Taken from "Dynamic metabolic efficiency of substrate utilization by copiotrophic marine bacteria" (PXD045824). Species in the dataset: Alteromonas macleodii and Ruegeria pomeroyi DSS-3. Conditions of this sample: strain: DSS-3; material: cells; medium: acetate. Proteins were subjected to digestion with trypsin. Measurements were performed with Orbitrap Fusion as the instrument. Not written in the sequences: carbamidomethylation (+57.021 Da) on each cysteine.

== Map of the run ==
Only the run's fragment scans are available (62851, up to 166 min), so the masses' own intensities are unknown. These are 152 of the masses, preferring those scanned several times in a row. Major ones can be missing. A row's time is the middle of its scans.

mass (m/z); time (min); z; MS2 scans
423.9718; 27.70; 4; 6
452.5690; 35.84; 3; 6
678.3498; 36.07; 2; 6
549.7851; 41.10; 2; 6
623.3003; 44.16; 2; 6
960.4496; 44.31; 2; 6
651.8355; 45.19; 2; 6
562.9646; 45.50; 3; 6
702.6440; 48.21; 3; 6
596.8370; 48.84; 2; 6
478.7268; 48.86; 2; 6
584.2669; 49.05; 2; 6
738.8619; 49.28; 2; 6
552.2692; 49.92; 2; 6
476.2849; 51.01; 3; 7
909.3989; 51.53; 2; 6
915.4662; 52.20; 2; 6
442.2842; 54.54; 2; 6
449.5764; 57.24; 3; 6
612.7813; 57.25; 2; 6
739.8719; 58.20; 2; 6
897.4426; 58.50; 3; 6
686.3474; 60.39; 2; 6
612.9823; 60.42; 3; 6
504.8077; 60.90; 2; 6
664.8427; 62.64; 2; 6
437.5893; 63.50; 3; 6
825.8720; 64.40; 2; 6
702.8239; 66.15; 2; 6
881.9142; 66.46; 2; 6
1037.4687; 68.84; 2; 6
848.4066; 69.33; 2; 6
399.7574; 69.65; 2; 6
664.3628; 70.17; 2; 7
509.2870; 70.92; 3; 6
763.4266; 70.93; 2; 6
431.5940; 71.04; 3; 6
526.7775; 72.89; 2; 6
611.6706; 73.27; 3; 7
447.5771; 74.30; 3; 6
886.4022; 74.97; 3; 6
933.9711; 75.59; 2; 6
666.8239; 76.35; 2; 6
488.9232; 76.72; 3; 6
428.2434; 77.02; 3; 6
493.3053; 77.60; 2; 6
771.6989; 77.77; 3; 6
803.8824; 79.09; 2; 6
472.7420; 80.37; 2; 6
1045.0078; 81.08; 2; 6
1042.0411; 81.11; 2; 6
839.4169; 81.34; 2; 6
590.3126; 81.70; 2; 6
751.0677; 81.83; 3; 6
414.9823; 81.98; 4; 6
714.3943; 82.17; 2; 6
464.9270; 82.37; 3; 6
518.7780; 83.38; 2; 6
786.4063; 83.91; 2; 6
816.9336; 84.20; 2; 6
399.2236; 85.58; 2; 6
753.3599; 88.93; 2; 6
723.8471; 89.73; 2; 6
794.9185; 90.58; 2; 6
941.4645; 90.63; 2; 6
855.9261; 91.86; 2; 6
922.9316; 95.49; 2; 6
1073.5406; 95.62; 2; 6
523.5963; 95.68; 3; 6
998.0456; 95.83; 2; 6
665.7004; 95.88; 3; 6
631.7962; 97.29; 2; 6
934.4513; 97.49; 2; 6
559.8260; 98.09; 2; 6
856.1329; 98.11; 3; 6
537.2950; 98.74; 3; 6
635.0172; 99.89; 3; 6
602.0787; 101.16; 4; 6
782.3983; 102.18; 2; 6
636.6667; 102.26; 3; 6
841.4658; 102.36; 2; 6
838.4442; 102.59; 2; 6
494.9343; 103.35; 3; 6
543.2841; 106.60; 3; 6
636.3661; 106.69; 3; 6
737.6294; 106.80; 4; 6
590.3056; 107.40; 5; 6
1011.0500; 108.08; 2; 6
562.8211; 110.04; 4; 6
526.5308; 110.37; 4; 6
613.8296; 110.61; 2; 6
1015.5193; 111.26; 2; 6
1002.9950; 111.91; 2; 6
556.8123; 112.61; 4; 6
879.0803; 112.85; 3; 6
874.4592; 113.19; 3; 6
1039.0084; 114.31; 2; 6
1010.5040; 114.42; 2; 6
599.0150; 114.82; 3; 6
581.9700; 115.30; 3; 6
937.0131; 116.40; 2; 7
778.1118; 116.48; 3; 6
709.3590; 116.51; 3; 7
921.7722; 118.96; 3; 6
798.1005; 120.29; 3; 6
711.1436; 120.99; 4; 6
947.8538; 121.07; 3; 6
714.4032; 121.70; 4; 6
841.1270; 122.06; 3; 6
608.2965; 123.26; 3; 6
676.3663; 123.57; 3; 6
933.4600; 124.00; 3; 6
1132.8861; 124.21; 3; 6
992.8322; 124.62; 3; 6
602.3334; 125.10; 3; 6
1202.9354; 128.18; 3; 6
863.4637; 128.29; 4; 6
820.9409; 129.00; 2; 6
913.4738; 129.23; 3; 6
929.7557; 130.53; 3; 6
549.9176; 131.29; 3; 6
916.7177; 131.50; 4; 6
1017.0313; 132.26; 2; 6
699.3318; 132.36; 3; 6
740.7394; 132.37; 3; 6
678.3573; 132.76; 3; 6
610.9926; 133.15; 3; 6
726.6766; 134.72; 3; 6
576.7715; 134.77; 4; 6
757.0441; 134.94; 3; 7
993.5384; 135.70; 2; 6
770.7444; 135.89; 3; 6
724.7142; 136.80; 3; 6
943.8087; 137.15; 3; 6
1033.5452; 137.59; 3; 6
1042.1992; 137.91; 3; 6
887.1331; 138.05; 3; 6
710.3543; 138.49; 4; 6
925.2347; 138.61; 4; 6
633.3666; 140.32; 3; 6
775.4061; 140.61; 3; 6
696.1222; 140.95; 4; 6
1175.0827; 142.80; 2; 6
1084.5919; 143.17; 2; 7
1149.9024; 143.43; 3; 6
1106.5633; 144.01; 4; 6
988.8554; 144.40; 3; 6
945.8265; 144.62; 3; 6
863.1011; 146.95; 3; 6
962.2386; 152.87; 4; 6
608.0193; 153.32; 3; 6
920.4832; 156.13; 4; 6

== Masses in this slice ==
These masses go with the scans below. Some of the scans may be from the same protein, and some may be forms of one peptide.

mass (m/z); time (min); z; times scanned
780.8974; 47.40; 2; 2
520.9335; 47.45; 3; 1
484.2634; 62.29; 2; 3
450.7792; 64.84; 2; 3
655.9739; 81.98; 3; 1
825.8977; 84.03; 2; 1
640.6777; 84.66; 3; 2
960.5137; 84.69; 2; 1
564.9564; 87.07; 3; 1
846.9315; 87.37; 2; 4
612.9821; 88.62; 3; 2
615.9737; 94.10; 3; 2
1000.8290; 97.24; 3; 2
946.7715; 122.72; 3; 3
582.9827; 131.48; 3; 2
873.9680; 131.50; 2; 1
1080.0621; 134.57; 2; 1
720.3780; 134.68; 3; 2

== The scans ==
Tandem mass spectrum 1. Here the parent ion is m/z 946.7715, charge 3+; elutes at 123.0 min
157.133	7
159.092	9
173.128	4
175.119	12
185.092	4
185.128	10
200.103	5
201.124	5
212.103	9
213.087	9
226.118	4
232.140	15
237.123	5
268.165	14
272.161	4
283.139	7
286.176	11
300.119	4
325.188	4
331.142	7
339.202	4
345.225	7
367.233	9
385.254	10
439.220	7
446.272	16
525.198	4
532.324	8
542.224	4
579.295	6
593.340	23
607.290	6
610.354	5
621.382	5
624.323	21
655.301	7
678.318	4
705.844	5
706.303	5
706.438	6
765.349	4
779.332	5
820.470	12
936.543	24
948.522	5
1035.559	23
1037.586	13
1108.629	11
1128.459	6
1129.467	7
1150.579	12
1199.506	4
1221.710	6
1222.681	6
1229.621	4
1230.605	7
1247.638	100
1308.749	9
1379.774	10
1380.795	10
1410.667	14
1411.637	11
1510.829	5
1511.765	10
Assignment: WGSYLGDGYEAQTYPDSQNLFTLGR
Chance of being right: 0.99
Fragment matches:
  175.12 y1+ +R
  232.14 y2+ +G
  345.23 y3+ +L
  446.27 y4+ +T
  593.34 y5+ +F
  706.44 y6+ +L
  820.47 y7+ +N
  948.52 y8+ +Q
  1035.56 y9+ +S
  1150.58 y10+ +D
  1247.64 y11+ +P
  624.32 y11++
  705.84 y12++ +Y
  1511.77 y13+ +T
  331.14 b3+ +WGS
  607.29 b5+ +YL
  779.33 b7+ +GD
  1128.46 b10+ +GYE
  1199.51 b11+ +A
  1229.62 y11-H2O+
  1230.61 y11-NH3+
  579.30 a5+
  185.09 int(PD-CO)
  200.10 int(AQ)
  213.09 int(PD)
  272.16 int(TLG)
  300.12 int(PDS)
  542.22 int(PDSQN)
  655.30 int(PDSQNL)
  159.09 imm W
  1129.47 b10+ M+1

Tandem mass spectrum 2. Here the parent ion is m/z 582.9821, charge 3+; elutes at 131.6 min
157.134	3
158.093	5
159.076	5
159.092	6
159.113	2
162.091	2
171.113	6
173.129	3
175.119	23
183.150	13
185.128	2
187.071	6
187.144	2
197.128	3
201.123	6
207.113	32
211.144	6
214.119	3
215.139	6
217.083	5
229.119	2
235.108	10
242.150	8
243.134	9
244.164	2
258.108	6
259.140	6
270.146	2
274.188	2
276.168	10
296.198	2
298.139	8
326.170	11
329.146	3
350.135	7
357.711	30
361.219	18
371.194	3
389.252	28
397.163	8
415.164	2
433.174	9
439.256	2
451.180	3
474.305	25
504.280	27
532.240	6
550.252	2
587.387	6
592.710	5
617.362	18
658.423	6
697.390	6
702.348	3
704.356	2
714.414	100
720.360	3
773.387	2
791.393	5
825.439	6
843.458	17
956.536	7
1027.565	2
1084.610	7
Assignment: SFDTVLGALEPLDITR
Chance of being right: 0.99
Fragment matches:
  175.12 y1+ +R
  276.17 y2+ +T
  389.25 y3+ +I
  504.28 y4+ +D
  617.36 y5+ +L
  714.41 y6+ +P
  357.71 y6++
  843.46 y7+ +E
  956.54 y8+ +L
  1084.61 y10+ +GA
  235.11 b2+ +SF
  350.14 b3+ +D
  451.18 b4+ +T
  550.25 b5+ +V
  720.36 b7+ +LG
  791.39 b8+ +A
  158.09 y1-NH3+
  259.14 y2-NH3+
  697.39 y6-NH3+
  825.44 y7-H2O+
  433.17 b4-H2O+
  532.24 b5-H2O+
  702.35 b7-H2O+
  773.39 b8-H2O+
  207.11 a2+
  157.13 int(AL-CO)
  171.11 int(LG)
  173.13 int(TV-CO)
  183.15 int(PL-CO)
  185.13 int(AL)
  187.14 int(IT-CO)
  197.13 int(IT-H2O)
  201.12 int(TV)
  211.14 int(PL)
  215.14 int(IT)
  217.08 int(DT)
  229.12 int(LD)
  242.15 int(LGA)
  243.13 int(LE)
  326.17 int(PLD)
  371.19 int(GALE)
  439.26 int(PLDI)

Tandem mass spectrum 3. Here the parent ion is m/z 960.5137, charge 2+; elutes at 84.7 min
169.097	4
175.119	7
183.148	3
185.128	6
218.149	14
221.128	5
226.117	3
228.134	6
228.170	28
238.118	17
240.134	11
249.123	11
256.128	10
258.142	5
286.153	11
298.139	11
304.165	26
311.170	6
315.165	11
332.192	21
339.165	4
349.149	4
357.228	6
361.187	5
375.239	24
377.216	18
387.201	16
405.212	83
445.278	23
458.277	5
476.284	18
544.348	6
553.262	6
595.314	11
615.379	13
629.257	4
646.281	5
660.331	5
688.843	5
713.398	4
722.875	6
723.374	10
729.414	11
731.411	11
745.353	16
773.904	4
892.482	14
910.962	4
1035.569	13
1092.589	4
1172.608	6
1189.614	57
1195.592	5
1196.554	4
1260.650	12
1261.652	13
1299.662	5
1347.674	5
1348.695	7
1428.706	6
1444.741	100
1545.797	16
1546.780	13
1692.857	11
Assignment: VKFTPSAPAEYNAVLNAK
Chance of being right: 0.99
Fragment matches:
  218.15 y2+ +AK
  332.19 y3+ +N
  445.28 y4+ +L
  544.35 y5+ +V
  615.38 y6+ +A
  729.41 y7+ +N
  892.48 y8+ +Y
  1092.59 y10+ +AE
  1189.61 y11+ +P
  595.31 y11++
  1260.65 y12+ +A
  1347.67 y13+ +S
  1444.74 y14+ +P
  722.88 y14++
  1545.80 y15+ +T
  1692.86 y16+ +F
  228.17 b2+ +VK
  375.24 b3+ +F
  476.28 b4+ +T
  731.41 b7+ +PSA
  688.84 b13++
  315.17 y3-NH3+
  1172.61 y11-NH3+
  357.23 b3-H2O+
  458.28 b4-H2O+
  713.40 b7-H2O+
  169.10 int(AP)
  221.13 int(FT-CO)
  228.13 int(LN)
  238.12 int(PSA-H2O)
  240.13 int(APA)
  249.12 int(FT)
  256.13 int(PSA)
  298.14 int(PAE)
  349.15 int(YNA)
  377.22 int(KFT)
  553.26 int(PSAPAE)
  646.28 int(PAEYNA)
  723.37 y14++ M+1
  1261.65 y12+ M+1

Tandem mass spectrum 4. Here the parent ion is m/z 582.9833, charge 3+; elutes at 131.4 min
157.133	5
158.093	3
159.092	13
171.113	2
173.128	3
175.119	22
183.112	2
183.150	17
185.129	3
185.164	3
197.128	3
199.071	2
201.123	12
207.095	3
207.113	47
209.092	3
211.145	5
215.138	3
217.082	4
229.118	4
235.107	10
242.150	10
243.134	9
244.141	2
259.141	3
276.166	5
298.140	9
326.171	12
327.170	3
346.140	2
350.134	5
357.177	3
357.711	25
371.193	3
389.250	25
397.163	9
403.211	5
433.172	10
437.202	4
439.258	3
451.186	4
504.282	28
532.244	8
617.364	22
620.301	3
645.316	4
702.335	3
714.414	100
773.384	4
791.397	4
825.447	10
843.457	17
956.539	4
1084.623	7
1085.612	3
The same precursor as scan 2 and at about the same time. The peaks in common include that scan's y2+, y3+, y4+, y5+, y6+, y6++, y7+ and y8+.
Assignment: SFDTVLGALEPLDITR
Chance of being right: 0.90
Fragment matches:
  175.12 y1+ +R
  276.17 y2+ +T
  389.25 y3+ +I
  504.28 y4+ +D
  617.36 y5+ +L
  714.41 y6+ +P
  357.71 y6++
  843.46 y7+ +E
  956.54 y8+ +L
  235.11 b2+ +SF
  350.13 b3+ +D
  451.19 b4+ +T
  791.40 b8+
  158.09 y1-NH3+
  259.14 y2-NH3+
  825.45 y7-H2O+
  433.17 b4-H2O+
  532.24 b5-H2O+
  645.32 b6-H2O+
  773.38 b8-H2O+
  207.11 a2+
  157.13 int(AL-CO)
  171.11 int(LG)
  173.13 int(TV-CO)
  183.11 int(TV-H2O)
  183.15 int(PL-CO)
  185.13 int(AL)
  197.13 int(IT-H2O)
  199.07 int(DT-H2O)
  201.12 int(TV)
  211.15 int(PL)
  215.14 int(IT)
  217.08 int(DT)
  229.12 int(LD)
  242.15 int(LGA)
  243.13 int(LE)
  326.17 int(PLD)
  371.19 int(GALE)
  439.26 int(PLDI)

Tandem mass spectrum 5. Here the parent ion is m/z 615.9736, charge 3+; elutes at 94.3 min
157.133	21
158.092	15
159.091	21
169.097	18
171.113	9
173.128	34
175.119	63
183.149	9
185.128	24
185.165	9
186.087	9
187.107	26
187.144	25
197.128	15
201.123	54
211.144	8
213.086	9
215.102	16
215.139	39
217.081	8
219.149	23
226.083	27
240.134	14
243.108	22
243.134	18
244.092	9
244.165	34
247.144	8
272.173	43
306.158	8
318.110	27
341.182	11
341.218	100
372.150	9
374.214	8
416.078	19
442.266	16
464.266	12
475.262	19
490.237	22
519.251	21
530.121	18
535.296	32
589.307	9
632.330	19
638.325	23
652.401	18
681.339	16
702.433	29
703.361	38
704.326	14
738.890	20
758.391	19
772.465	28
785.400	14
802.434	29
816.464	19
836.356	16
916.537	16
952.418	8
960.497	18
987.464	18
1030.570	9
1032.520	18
Assignment: GQGTPLFVNDIDVGSGNR
Chance of being right: 0.80
Alternatives: something else (confidence 0.20)
Fragment matches:
  175.12 y1+ +R
  490.24 y5+
  589.31 y6+ +V
  704.33 y7+ +D
  703.36 y13++
  186.09 b2+ +GQ
  243.11 b3+ +G
  226.08 b3-NH3+
  158.09 a2+

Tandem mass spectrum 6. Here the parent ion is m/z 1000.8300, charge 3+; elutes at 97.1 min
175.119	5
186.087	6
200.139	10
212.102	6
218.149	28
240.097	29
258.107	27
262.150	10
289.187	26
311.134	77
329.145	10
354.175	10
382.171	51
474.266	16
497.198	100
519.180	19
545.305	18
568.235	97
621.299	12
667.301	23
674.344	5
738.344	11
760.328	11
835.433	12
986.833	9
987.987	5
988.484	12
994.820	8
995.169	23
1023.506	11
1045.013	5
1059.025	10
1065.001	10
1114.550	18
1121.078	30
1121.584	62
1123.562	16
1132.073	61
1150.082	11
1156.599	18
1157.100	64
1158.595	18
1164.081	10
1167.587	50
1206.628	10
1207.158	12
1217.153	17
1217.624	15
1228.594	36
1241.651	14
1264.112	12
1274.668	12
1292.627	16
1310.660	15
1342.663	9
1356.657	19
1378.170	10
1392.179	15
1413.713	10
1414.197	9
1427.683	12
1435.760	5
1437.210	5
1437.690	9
Assignment: unidentified

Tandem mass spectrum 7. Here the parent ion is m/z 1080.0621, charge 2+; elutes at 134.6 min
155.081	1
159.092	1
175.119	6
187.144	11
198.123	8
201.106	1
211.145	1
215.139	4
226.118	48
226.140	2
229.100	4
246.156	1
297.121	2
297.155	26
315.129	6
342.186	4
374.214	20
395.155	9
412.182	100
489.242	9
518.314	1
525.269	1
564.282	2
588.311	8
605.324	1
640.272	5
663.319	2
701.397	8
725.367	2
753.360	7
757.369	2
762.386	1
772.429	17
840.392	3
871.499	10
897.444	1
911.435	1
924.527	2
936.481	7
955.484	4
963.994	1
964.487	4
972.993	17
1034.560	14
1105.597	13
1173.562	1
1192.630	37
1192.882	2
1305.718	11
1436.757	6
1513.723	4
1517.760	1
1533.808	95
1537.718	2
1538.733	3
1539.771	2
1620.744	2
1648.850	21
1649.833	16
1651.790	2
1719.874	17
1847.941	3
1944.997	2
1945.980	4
Assignment: TLPQADPMLSAYVALVDQAR
Chance of being right: 0.99
Fragment matches:
  175.12 y1+ +R
  246.16 y2+ +A
  374.21 y3+ +Q
  489.24 y4+ +D
  588.31 y5+ +V
  701.40 y6+ +L
  772.43 y7+ +A
  871.50 y8+ +V
  1034.56 y9+ +Y
  1105.60 y10+ +A
  1192.63 y11+ +S
  1305.72 y12+ +L
  1436.76 y13+ +M
  1533.81 y14+ +P
  1648.85 y15+ +D
  1719.87 y16+ +A
  1847.94 y17+ +Q
  1945.00 y18+ +P
  972.99 y18++
  215.14 b2+ +TL
  963.99 y18-H2O++
  964.49 y18-NH3++
  187.14 a2+
  198.12 int(PQ-CO)
  201.11 int(PM-CO)
  211.15 int(LP)
  226.12 int(PQ)
  229.10 int(PM)
  297.16 int(PQA)
  315.13 int(QAD)
  342.19 int(PML)
  412.18 int(PQAD)
  640.27 int(PQADPM)
  663.32 int(PMLSAY)

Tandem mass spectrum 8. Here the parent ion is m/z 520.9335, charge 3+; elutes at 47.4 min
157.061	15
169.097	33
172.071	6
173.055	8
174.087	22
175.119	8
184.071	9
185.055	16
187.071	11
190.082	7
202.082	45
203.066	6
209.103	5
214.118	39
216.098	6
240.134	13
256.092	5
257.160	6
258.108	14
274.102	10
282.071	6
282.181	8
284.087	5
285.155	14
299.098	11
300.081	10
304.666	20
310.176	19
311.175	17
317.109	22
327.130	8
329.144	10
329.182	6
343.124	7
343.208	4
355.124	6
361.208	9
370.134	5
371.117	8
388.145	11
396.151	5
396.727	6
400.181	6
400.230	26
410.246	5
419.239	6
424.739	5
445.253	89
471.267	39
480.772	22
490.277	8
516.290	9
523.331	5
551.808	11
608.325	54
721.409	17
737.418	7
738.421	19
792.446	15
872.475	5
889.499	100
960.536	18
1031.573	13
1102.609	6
Assignment: NSDAAAAAPAIHAGPAR
Chance of being right: 0.99
Fragment matches:
  175.12 y1+ +R
  343.21 y3+ +PA
  400.23 y4+ +G
  471.27 y5+ +A
  608.33 y6+ +H
  304.67 y6++
  721.41 y7+ +I
  361.21 y7++
  792.45 y8+ +A
  396.73 y8++
  889.50 y9+ +P
  445.25 y9++
  960.54 y10+ +A
  480.77 y10++
  1031.57 y11+ +A
  516.29 y11++
  1102.61 y12+ +A
  551.81 y12++
  202.08 b2+ +NS
  317.11 b3+ +D
  388.15 b4+ +A
  872.48 y9-NH3+
  184.07 b2-H2O+
  185.06 b2-NH3+
  299.10 b3-H2O+
  300.08 b3-NH3+
  370.13 b4-H2O+
  371.12 b4-NH3+
  174.09 a2+
  169.10 int(AP)
  187.07 int(DA)
  203.07 int(SD)
  209.10 int(HA)
  214.12 int(AAA)
  240.13 int(AAP)
  256.09 int(SDA-H2O)
  258.11 int(DAA)
  274.10 int(SDA)
  282.18 int(PAI)
  285.16 int(AAAA)
  329.14 int(DAAA)
  419.24 int(PAIH)
  490.28 int(PAIHA)

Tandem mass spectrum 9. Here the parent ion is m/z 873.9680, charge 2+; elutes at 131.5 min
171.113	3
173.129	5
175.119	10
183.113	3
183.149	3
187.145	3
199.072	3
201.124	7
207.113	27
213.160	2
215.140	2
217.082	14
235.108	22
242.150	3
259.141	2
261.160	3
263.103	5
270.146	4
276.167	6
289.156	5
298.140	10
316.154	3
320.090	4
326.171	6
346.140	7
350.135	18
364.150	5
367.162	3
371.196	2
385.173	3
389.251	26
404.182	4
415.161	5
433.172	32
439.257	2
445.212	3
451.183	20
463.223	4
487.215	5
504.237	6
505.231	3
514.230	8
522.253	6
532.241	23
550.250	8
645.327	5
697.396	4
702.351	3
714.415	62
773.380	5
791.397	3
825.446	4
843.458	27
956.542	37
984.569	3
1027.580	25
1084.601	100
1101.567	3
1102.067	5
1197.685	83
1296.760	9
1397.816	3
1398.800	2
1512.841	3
The same neutral mass as scan 2, in a different charge state and at about the same time. Shared peaks include that scan's b8+, y1+, y2+, y3+, y6+, y7+, y8+ and y10+.
Assignment: SFDTVLGALEPLDITR
Chance of being right: 0.99
Fragment matches:
  175.12 y1+ +R
  276.17 y2+ +T
  389.25 y3+ +I
  714.42 y6+ +PLD
  843.46 y7+ +E
  956.54 y8+ +L
  1027.58 y9+ +A
  1084.60 y10+ +G
  1197.69 y11+ +L
  1296.76 y12+ +V
  1512.84 y14+ +DT
  235.11 b2+ +SF
  350.14 b3+ +D
  451.18 b4+ +T
  550.25 b5+ +V
  791.40 b8+ +LGA
  259.14 y2-NH3+
  825.45 y7-H2O+
  433.17 b4-H2O+
  532.24 b5-H2O+
  645.33 b6-H2O+
  702.35 b7-H2O+
  773.38 b8-H2O+
  207.11 a2+
  522.25 a5+
  171.11 int(LG)
  173.13 int(TV-CO)
  183.11 int(TV-H2O)
  187.15 int(IT-CO)
  199.07 int(DT-H2O)
  201.12 int(TV)
  213.16 int(VL)
  215.14 int(IT)
  217.08 int(DT)
  242.15 int(LGA)
  263.10 int(FD)
  326.17 int(PLD)
  346.14 int(FDT-H2O)
  364.15 int(FDT)
  371.20 int(GALE)
  439.26 int(PLDI)
  463.22 int(FDTV)

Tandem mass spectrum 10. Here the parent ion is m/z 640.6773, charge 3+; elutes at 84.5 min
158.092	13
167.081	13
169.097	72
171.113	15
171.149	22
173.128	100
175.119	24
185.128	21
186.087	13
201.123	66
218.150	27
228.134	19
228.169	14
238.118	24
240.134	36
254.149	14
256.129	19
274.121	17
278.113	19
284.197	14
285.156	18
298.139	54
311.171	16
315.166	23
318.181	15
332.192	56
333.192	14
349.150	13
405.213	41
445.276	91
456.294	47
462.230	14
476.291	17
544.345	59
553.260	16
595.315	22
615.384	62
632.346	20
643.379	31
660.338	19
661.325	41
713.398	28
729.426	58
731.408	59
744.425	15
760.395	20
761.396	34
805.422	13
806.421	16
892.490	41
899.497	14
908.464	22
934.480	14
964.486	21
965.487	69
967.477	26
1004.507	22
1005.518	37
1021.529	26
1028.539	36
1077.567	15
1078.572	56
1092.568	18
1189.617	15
The same neutral mass as scan 3, in a different charge state and at about the same time. Recurring here: scan 3's y4+, y5+, y6+, y7+, y8+, y10+, y11+ and y11++.
Assignment: VKFTPSAPAEYNAVLNAK
Chance of being right: 0.99
Fragment matches:
  218.15 y2+ +AK
  332.19 y3+ +N
  445.28 y4+ +L
  544.35 y5+ +V
  615.38 y6+ +A
  729.43 y7+ +N
  892.49 y8+ +Y
  1021.53 y9+ +E
  1092.57 y10+ +A
  1189.62 y11+ +P
  595.32 y11++
  228.17 b2+ +VK
  476.29 b4+ +FT
  731.41 b7+ +PSA
  899.50 b9+ +PA
  1028.54 b10+ +E
  201.12 y2-NH3+
  315.17 y3-NH3+
  1004.51 y9-NH3+
  713.40 b7-H2O+
  238.12 int(PSA-H2O)
  240.13 int(APA)
  256.13 int(PSA)
  284.20 int(AVL)
  285.16 int(NAV)
  298.14 int(PAE)
  349.15 int(YNA)
  553.26 int(PSAPAE)
Further peaks fit a co-eluting peptide: TVLGFVAQGTER/2 at m/z 639.35, with y1+ 175.12, y4+ 462.23, y6+ 661.33, y7+ 760.40, y9+ 964.49, y10+ 1077.57

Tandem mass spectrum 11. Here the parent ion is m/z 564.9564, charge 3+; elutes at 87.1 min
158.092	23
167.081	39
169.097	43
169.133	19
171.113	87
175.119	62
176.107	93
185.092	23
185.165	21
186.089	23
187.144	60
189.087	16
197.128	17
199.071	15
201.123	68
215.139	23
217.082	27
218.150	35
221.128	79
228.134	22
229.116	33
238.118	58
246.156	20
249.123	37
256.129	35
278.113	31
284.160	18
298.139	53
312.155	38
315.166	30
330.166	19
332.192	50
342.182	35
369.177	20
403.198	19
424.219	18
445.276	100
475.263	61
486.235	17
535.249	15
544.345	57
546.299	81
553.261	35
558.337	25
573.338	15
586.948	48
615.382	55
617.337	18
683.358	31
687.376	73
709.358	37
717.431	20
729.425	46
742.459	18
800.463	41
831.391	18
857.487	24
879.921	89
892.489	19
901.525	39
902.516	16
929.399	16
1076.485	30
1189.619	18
Relative to scan 10, this peptide measures about 227.16 Da lighter. The peaks in common include scan 10's y2+, y3+, y4+, y5+, y6+, y7+, y8+ and y11+. Shifted by that mass: that scan's b4+ to 249.12 (b2+ here).
Assignment: FTPSAPAEYNAVLNAK
Chance of being right: 0.99
Fragment matches:
  218.15 y2+ +AK
  332.19 y3+ +N
  445.28 y4+ +L
  544.35 y5+ +V
  615.38 y6+ +A
  729.43 y7+ +N
  892.49 y8+ +Y
  1189.62 y11+ +PAE
  249.12 b2+ +FT
  201.12 y2-NH3+
  315.17 y3-NH3+
  486.24 b5-H2O+
  221.13 a2+
  238.12 int(PSA-H2O)
  256.13 int(PSA)
  298.14 int(PAE)
  369.18 int(APAE)
  424.22 int(PSAPA)
  553.26 int(PSAPAE)

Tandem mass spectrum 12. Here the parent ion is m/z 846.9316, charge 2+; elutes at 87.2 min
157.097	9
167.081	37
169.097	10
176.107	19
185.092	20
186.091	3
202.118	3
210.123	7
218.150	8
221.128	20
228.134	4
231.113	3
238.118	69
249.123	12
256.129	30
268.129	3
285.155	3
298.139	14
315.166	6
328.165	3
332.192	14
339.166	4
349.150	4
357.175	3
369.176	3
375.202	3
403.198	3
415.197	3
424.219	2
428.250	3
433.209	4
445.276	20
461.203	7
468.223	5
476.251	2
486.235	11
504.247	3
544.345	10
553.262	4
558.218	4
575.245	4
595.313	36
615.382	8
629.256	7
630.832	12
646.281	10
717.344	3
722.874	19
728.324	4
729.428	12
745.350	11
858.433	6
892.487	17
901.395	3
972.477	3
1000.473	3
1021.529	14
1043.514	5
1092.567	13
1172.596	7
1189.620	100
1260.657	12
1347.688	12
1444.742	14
The same neutral mass as scan 11, in a different charge state and at about the same time. Recurring here: scan 11's y2+, y3+, y4+, y5+, y6+, y7+, y8+ and y11+.
Assignment: FTPSAPAEYNAVLNAK
Chance of being right: 0.99
Fragment matches:
  218.15 y2+ +AK
  332.19 y3+ +N
  445.28 y4+ +L
  544.35 y5+ +V
  615.38 y6+ +A
  729.43 y7+ +N
  892.49 y8+ +Y
  1021.53 y9+ +E
  1092.57 y10+ +A
  1189.62 y11+ +P
  595.31 y11++
  1260.66 y12+ +A
  630.83 y12++
  1347.69 y13+ +S
  1444.74 y14+ +P
  722.87 y14++
  249.12 b2+ +FT
  433.21 b4+ +PS
  504.25 b5+ +A
  315.17 y3-NH3+
  428.25 y4-NH3+
  1172.60 y11-NH3+
  231.11 b2-H2O+
  328.17 b3-H2O+
  415.20 b4-H2O+
  486.24 b5-H2O+
  221.13 a2+
  476.25 a5+
  157.10 int(PS-CO)
  167.08 int(PS-H2O)
  169.10 int(AP)
  185.09 int(PS)
  228.13 int(LN)
  238.12 int(PSA-H2O)
  256.13 int(PSA)
  285.16 int(NAV)
  298.14 int(PAE)
  349.15 int(YNA)
  357.18 int(TPSA)
  369.18 int(APAE)
  424.22 int(PSAPA)
  461.20 int(PAEY)
  553.26 int(PSAPAE)
  575.25 int(PAEYN)
  646.28 int(PAEYNA)

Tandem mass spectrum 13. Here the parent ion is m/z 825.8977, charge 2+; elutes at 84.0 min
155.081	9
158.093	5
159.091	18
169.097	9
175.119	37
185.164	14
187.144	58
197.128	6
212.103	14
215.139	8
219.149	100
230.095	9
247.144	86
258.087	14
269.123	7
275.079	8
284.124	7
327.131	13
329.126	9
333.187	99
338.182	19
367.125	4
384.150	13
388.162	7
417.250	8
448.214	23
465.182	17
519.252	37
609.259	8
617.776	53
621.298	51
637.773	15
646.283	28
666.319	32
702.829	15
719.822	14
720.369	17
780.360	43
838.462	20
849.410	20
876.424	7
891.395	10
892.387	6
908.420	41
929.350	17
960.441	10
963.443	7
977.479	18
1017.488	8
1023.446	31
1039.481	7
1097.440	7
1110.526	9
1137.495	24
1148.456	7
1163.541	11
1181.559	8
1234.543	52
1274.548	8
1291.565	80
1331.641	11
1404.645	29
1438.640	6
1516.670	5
Assignment: FVIGPNDQNFADGTR
Chance of being right: 0.99
Fragment matches:
  175.12 y1+ +R
  333.19 y3+ +GT
  448.21 y4+ +D
  519.25 y5+ +A
  666.32 y6+ +F
  780.36 y7+ +N
  908.42 y8+ +Q
  1023.45 y9+ +D
  1137.50 y10+ +N
  1234.54 y11+ +P
  617.78 y11++
  1291.57 y12+ +G
  646.28 y12++
  1404.65 y13+ +I
  702.83 y13++
  247.14 b2+ +FV
  417.25 b4+ +IG
  158.09 y1-NH3+
  891.40 y8-NH3+
  609.26 y11-NH3++
  1274.55 y12-NH3+
  637.77 y12-NH3++
  219.15 a2+
  155.08 int(GP)
  212.10 int(PN)
  269.12 int(GPN)
  327.13 int(PND)
  384.15 int(GPND)
Further peaks fit a co-eluting peptide: TIPCGEHYGQPAWQEVPGEYR/3 at m/z 825.38, with b2+ 215.14, y2+ 338.18, y5+ 621.30, y6+ 720.37, y7+ 849.41, y9+ 1163.54, y11+ 1331.64

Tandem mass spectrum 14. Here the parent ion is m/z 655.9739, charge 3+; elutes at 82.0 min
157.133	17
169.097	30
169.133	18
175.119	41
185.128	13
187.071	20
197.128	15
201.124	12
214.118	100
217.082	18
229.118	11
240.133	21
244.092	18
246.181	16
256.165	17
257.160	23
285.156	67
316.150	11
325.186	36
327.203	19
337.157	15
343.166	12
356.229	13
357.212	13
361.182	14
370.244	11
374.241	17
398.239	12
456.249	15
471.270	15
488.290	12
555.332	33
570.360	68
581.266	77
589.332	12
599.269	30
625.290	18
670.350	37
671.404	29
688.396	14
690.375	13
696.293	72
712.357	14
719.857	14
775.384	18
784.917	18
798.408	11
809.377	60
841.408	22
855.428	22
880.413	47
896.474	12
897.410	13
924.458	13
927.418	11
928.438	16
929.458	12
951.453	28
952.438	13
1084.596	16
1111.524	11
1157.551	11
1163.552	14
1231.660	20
Assignment: ARDLVDQGCAALDGYGER
Chance of being right: 0.99
Fragment matches:
  175.12 y1+ +R
  361.18 y3+ +GE
  581.27 y5+ +GY
  696.29 y6+ +D
  809.38 y7+ +L
  880.41 y8+ +A
  951.45 y9+ +A
  456.25 b4+
  670.35 b6+ +VD
  798.41 b7+ +Q
  855.43 b8+ +G
  256.17 int(AAL)
Further peaks fit a co-eluting peptide: AAAAIAAGHFDGQITPVQVK/3 at m/z 655.69, with b3+ 214.12, y2+ 246.18, b4+ 285.16, y3+ 374.24, b5+ 398.24, y5+ 570.36, y6+ 671.40, y10+ 1084.60, y11+ 1231.66

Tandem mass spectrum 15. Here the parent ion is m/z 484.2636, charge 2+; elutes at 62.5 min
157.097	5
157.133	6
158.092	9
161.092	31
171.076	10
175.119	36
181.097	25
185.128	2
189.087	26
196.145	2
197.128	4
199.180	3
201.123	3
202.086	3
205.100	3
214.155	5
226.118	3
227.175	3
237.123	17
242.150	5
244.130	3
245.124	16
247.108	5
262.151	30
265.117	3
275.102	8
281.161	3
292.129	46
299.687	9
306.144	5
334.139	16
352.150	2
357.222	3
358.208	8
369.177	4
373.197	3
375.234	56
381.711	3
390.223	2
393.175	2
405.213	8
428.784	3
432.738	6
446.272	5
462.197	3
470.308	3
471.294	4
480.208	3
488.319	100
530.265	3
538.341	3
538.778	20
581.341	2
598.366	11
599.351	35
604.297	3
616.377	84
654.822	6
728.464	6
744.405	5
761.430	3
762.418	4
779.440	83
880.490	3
Assignment: STYQILSR
Chance of being right: 0.99
Fragment matches:
  175.12 y1+ +R
  262.15 y2+ +S
  375.23 y3+ +L
  488.32 y4+ +I
  616.38 y5+ +Q
  779.44 y6+ +Y
  390.22 y6++
  880.49 y7+ +T
  189.09 b2+ +ST
  352.15 b3+ +Y
  480.21 b4+ +Q
  158.09 y1-NH3+
  245.12 y2-NH3+
  357.22 y3-H2O+
  358.21 y3-NH3+
  470.31 y4-H2O+
  471.29 y4-NH3+
  598.37 y5-H2O+
  599.35 y5-NH3+
  299.69 y5-H2O++
  761.43 y6-H2O+
  762.42 y6-NH3+
  381.71 y6-NH3++
  171.08 b2-H2O+
  334.14 b3-H2O+
  462.20 b4-H2O+
  161.09 a2+
  199.18 int(IL-CO)
  201.12 int(LS)
  214.16 int(QI-CO)
  227.18 int(IL)
  237.12 int(TY-CO)
  242.15 int(QI)
  247.11 int(TY-H2O)
  265.12 int(TY)
  292.13 int(YQ)
  393.18 int(TYQ)
  405.21 int(YQI)

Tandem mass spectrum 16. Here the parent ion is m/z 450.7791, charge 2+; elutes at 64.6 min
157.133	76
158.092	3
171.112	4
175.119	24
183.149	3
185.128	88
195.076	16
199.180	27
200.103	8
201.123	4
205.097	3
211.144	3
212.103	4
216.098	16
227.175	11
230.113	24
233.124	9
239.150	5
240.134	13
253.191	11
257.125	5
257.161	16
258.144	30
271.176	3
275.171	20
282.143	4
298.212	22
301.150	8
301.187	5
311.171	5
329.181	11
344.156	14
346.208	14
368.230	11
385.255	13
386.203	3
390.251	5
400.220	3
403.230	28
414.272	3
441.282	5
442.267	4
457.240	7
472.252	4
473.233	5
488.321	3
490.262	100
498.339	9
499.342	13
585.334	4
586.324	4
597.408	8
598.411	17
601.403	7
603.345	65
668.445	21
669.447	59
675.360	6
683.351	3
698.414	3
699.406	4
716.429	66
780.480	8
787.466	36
Assignment: LALLSGAQK
Chance of being right: 0.99
Fragment matches:
  275.17 y2+ +QK
  346.21 y3+ +A
  403.23 y4+ +G
  490.26 y5+ +S
  603.35 y6+ +L
  716.43 y7+ +L
  787.47 y8+ +A
  185.13 b2+ +LA
  298.21 b3+ +L
  257.16 y2-H2O+
  258.14 y2-NH3+
  329.18 y3-NH3+
  386.20 y4-NH3+
  472.25 y5-H2O+
  473.23 y5-NH3+
  585.33 y6-H2O+
  586.32 y6-NH3+
  698.41 y7-H2O+
  699.41 y7-NH3+
  157.13 a2+
  442.27 precursor-NH3++
  199.18 int(LL-CO)
  200.10 int(AQ)
  201.12 int(LS)
  216.10 int(SGA)
  227.18 int(LL)
  257.13 int(GAQ)
  344.16 int(SGAQ)
Further peaks fit a co-eluting peptide: TQAVLPLR/2 at m/z 449.28, with y1+ 175.12, b2+ 230.11, b3+ 301.15, y3+ 385.26, b4+ 400.22, y4+ 498.34, y5+ 597.41, y6+ 668.45

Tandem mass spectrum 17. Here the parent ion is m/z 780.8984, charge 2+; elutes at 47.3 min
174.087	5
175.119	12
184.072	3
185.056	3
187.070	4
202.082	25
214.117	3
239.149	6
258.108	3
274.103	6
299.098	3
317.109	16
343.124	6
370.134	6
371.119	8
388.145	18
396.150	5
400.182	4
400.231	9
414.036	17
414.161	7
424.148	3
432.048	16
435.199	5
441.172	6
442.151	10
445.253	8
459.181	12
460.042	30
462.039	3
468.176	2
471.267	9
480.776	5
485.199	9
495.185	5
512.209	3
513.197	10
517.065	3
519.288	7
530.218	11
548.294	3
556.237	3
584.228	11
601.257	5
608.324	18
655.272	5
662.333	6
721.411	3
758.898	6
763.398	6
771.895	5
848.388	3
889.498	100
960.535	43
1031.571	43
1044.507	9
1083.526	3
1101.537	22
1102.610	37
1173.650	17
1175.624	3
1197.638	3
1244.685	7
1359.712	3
The same neutral mass as scan 8, in a different charge state and at about the same time. The peaks in common include scan 8's y6+, y7+, y9+, y9++, y10+, y10++, y11+ and y12+.
Assignment: NSDAAAAAPAIHAGPAR
Chance of being right: 0.99
Fragment matches:
  175.12 y1+ +R
  400.23 y4+ +GPA
  471.27 y5+ +A
  608.32 y6+ +H
  721.41 y7+ +I
  889.50 y9+ +PA
  445.25 y9++
  960.54 y10+ +A
  480.78 y10++
  1031.57 y11+ +A
  1102.61 y12+ +A
  1173.65 y13+ +A
  1244.69 y14+ +A
  1359.71 y15+ +D
  202.08 b2+ +NS
  317.11 b3+ +D
  388.15 b4+ +A
  459.18 b5+ +A
  530.22 b6+ +A
  601.26 b7+ +A
  184.07 b2-H2O+
  185.06 b2-NH3+
  299.10 b3-H2O+
  370.13 b4-H2O+
  371.12 b4-NH3+
  441.17 b5-H2O+
  442.15 b5-NH3+
  512.21 b6-H2O+
  513.20 b6-NH3+
  584.23 b7-NH3+
  655.27 b8-NH3+
  174.09 a2+
  771.90 precursor-H2O++
  187.07 int(DA)
  214.12 int(AAA)
  258.11 int(DAA)
  274.10 int(SDA)

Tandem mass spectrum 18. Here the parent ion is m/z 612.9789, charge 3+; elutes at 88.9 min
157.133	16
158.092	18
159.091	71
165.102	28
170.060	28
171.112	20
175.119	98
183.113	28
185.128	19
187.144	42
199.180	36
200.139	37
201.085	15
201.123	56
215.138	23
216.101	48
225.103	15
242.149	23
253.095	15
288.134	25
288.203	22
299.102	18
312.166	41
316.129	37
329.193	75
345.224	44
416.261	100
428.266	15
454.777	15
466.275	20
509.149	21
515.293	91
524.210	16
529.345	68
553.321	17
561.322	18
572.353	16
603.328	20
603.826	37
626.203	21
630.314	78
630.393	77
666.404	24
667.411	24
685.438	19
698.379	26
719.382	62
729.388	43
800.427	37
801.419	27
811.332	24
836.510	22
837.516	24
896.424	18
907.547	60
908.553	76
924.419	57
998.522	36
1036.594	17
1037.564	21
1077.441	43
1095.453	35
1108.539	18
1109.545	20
Assignment: IISDHDGWIAVDSVPGR
Chance of being right: 0.95
Fragment matches:
  175.12 y1+ +R
  329.19 y3+ +PG
  165.10 y3++
  428.27 y4+ +V
  515.29 y5+ +S
  630.31 y6+ +D
  729.39 y7+ +V
  800.43 y8+ +A
  924.42 b8+
  1108.54 b10+ +IA
  158.09 y1-NH3+
  312.17 y3-NH3+
  199.18 a2+
  896.42 a8+
  159.09 imm W
  1109.55 b10+ M+1
Further peaks fit a co-eluting peptide: WEAGLLQHLR/2 at m/z 611.84, with y2+ 288.20, b2+ 316.13, y4+ 553.32, y5+ 666.40, y7+ 836.51, y8+ 907.55, y9+ 1036.59

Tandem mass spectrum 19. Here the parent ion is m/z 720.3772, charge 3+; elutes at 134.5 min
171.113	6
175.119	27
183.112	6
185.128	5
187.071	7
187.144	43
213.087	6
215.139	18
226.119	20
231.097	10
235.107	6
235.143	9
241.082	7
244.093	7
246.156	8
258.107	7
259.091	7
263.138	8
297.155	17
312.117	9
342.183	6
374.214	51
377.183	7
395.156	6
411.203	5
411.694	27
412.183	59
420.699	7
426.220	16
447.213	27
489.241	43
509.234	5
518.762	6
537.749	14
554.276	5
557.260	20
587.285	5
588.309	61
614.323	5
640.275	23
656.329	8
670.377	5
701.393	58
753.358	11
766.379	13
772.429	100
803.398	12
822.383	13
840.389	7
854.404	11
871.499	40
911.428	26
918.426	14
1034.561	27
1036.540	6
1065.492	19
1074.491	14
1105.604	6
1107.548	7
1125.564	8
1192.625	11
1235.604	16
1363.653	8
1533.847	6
Same neutral mass as scan 7, at another charge and at about the same time. Shared peaks include scan 7's y4+, y5+, y6+, y7+, y8+, y9+, y10+ and y11+.
Assignment: TLPQADPMLSAYVALVDQAR
Chance of being right: 0.99
Fragment matches:
  175.12 y1+ +R
  246.16 y2+ +A
  374.21 y3+ +Q
  489.24 y4+ +D
  588.31 y5+ +V
  701.39 y6+ +L
  772.43 y7+ +A
  871.50 y8+ +V
  1034.56 y9+ +Y
  1105.60 y10+ +A
  1192.63 y11+ +S
  215.14 b2+ +TL
  854.40 b8+
  1125.56 b11+ +LSA
  1107.55 b11-H2O+
  187.14 a2+
  171.11 int(VA)
  185.13 int(AL)
  187.07 int(AD)
  213.09 int(DP)
  226.12 int(PQ)
  235.11 int(AY)
  235.14 int(YV-CO)
  244.09 int(DQ)
  263.14 int(YV)
  297.16 int(PQA)
  342.18 int(PML)
  412.18 int(PQAD)
  509.23 int(PQADP)
  640.28 int(PQADPM)
Further peaks fit a co-eluting peptide: EEAGENPAQGLFDFVMGGHR/3 at m/z 721.00, with b2+ 259.09, y4+ 426.22, y5+ 557.26, y6+ 656.33, y7+ 803.40, y8+ 918.43, y9+ 1065.49, y11+ 1235.60, y12+ 1363.65

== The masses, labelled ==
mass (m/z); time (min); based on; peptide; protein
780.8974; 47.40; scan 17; NSDAAAAAPAIHAGPAR; MJ0042 family finger-like domain protein (Q5LXB6)
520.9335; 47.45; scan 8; NSDAAAAAPAIHAGPAR; MJ0042 family finger-like domain protein (Q5LXB6)
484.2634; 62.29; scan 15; STYQILSR; Probable sugar-binding periplasmic protein (Q5LSC9)
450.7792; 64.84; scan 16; LALLSGAQK; Probable sugar-binding periplasmic protein (Q5LSC9)
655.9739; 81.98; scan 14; ARDLVDQGCAALDGYGER; ispA
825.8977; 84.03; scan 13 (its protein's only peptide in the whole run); FVIGPNDQNFADGTR; Branched-chain amino acid ABC transporter, permease protein (Q5LS34) (rests on one peptide)
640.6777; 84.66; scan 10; VKFTPSAPAEYNAVLNAK; Probable sugar-binding periplasmic protein (Q5LSC9)
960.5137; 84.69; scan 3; VKFTPSAPAEYNAVLNAK; Probable sugar-binding periplasmic protein (Q5LSC9)
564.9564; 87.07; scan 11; FTPSAPAEYNAVLNAK; Probable sugar-binding periplasmic protein (Q5LSC9)
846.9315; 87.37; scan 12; FTPSAPAEYNAVLNAK; Probable sugar-binding periplasmic protein (Q5LSC9)
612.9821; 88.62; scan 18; IISDHDGWIAVDSVPGR; ntrB
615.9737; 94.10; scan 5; GQGTPLFVNDIDVGSGNR (uncertain); ntrB, if the peptide is right
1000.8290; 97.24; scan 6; unlabelled; -
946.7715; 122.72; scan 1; WGSYLGDGYEAQTYPDSQNLFTLGR; Probable sugar-binding periplasmic protein (Q5LSC9)
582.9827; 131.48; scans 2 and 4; SFDTVLGALEPLDITR; ispA
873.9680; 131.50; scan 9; SFDTVLGALEPLDITR; ispA
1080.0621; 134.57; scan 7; TLPQADPMLSAYVALVDQAR; MJ0042 family finger-like domain protein (Q5LXB6)
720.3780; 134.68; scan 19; TLPQADPMLSAYVALVDQAR; MJ0042 family finger-like domain protein (Q5LXB6)

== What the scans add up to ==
- Scans 1, 3, 10, 11, 12, 15 and 16: 5 peptides of Probable sugar-binding periplasmic protein (SPO1839, Q5LSC9). These scans cover residues 56-73, 207-215, 231-255 and 367-374 of its 416 residues.
- Scans 2, 4, 9 and 14: 2 peptides of Geranylgeranyl diphosphate synthase (ispA, Q5LX41). These scans cover residues 16-31 and 255-272 of its 288 residues.
- Scans 7, 8, 17 and 19: 2 peptides of MJ0042 family finger-like domain protein (SPO0336, Q5LXB6). These scans cover residues 197-213 and 247-266 of its 279 residues.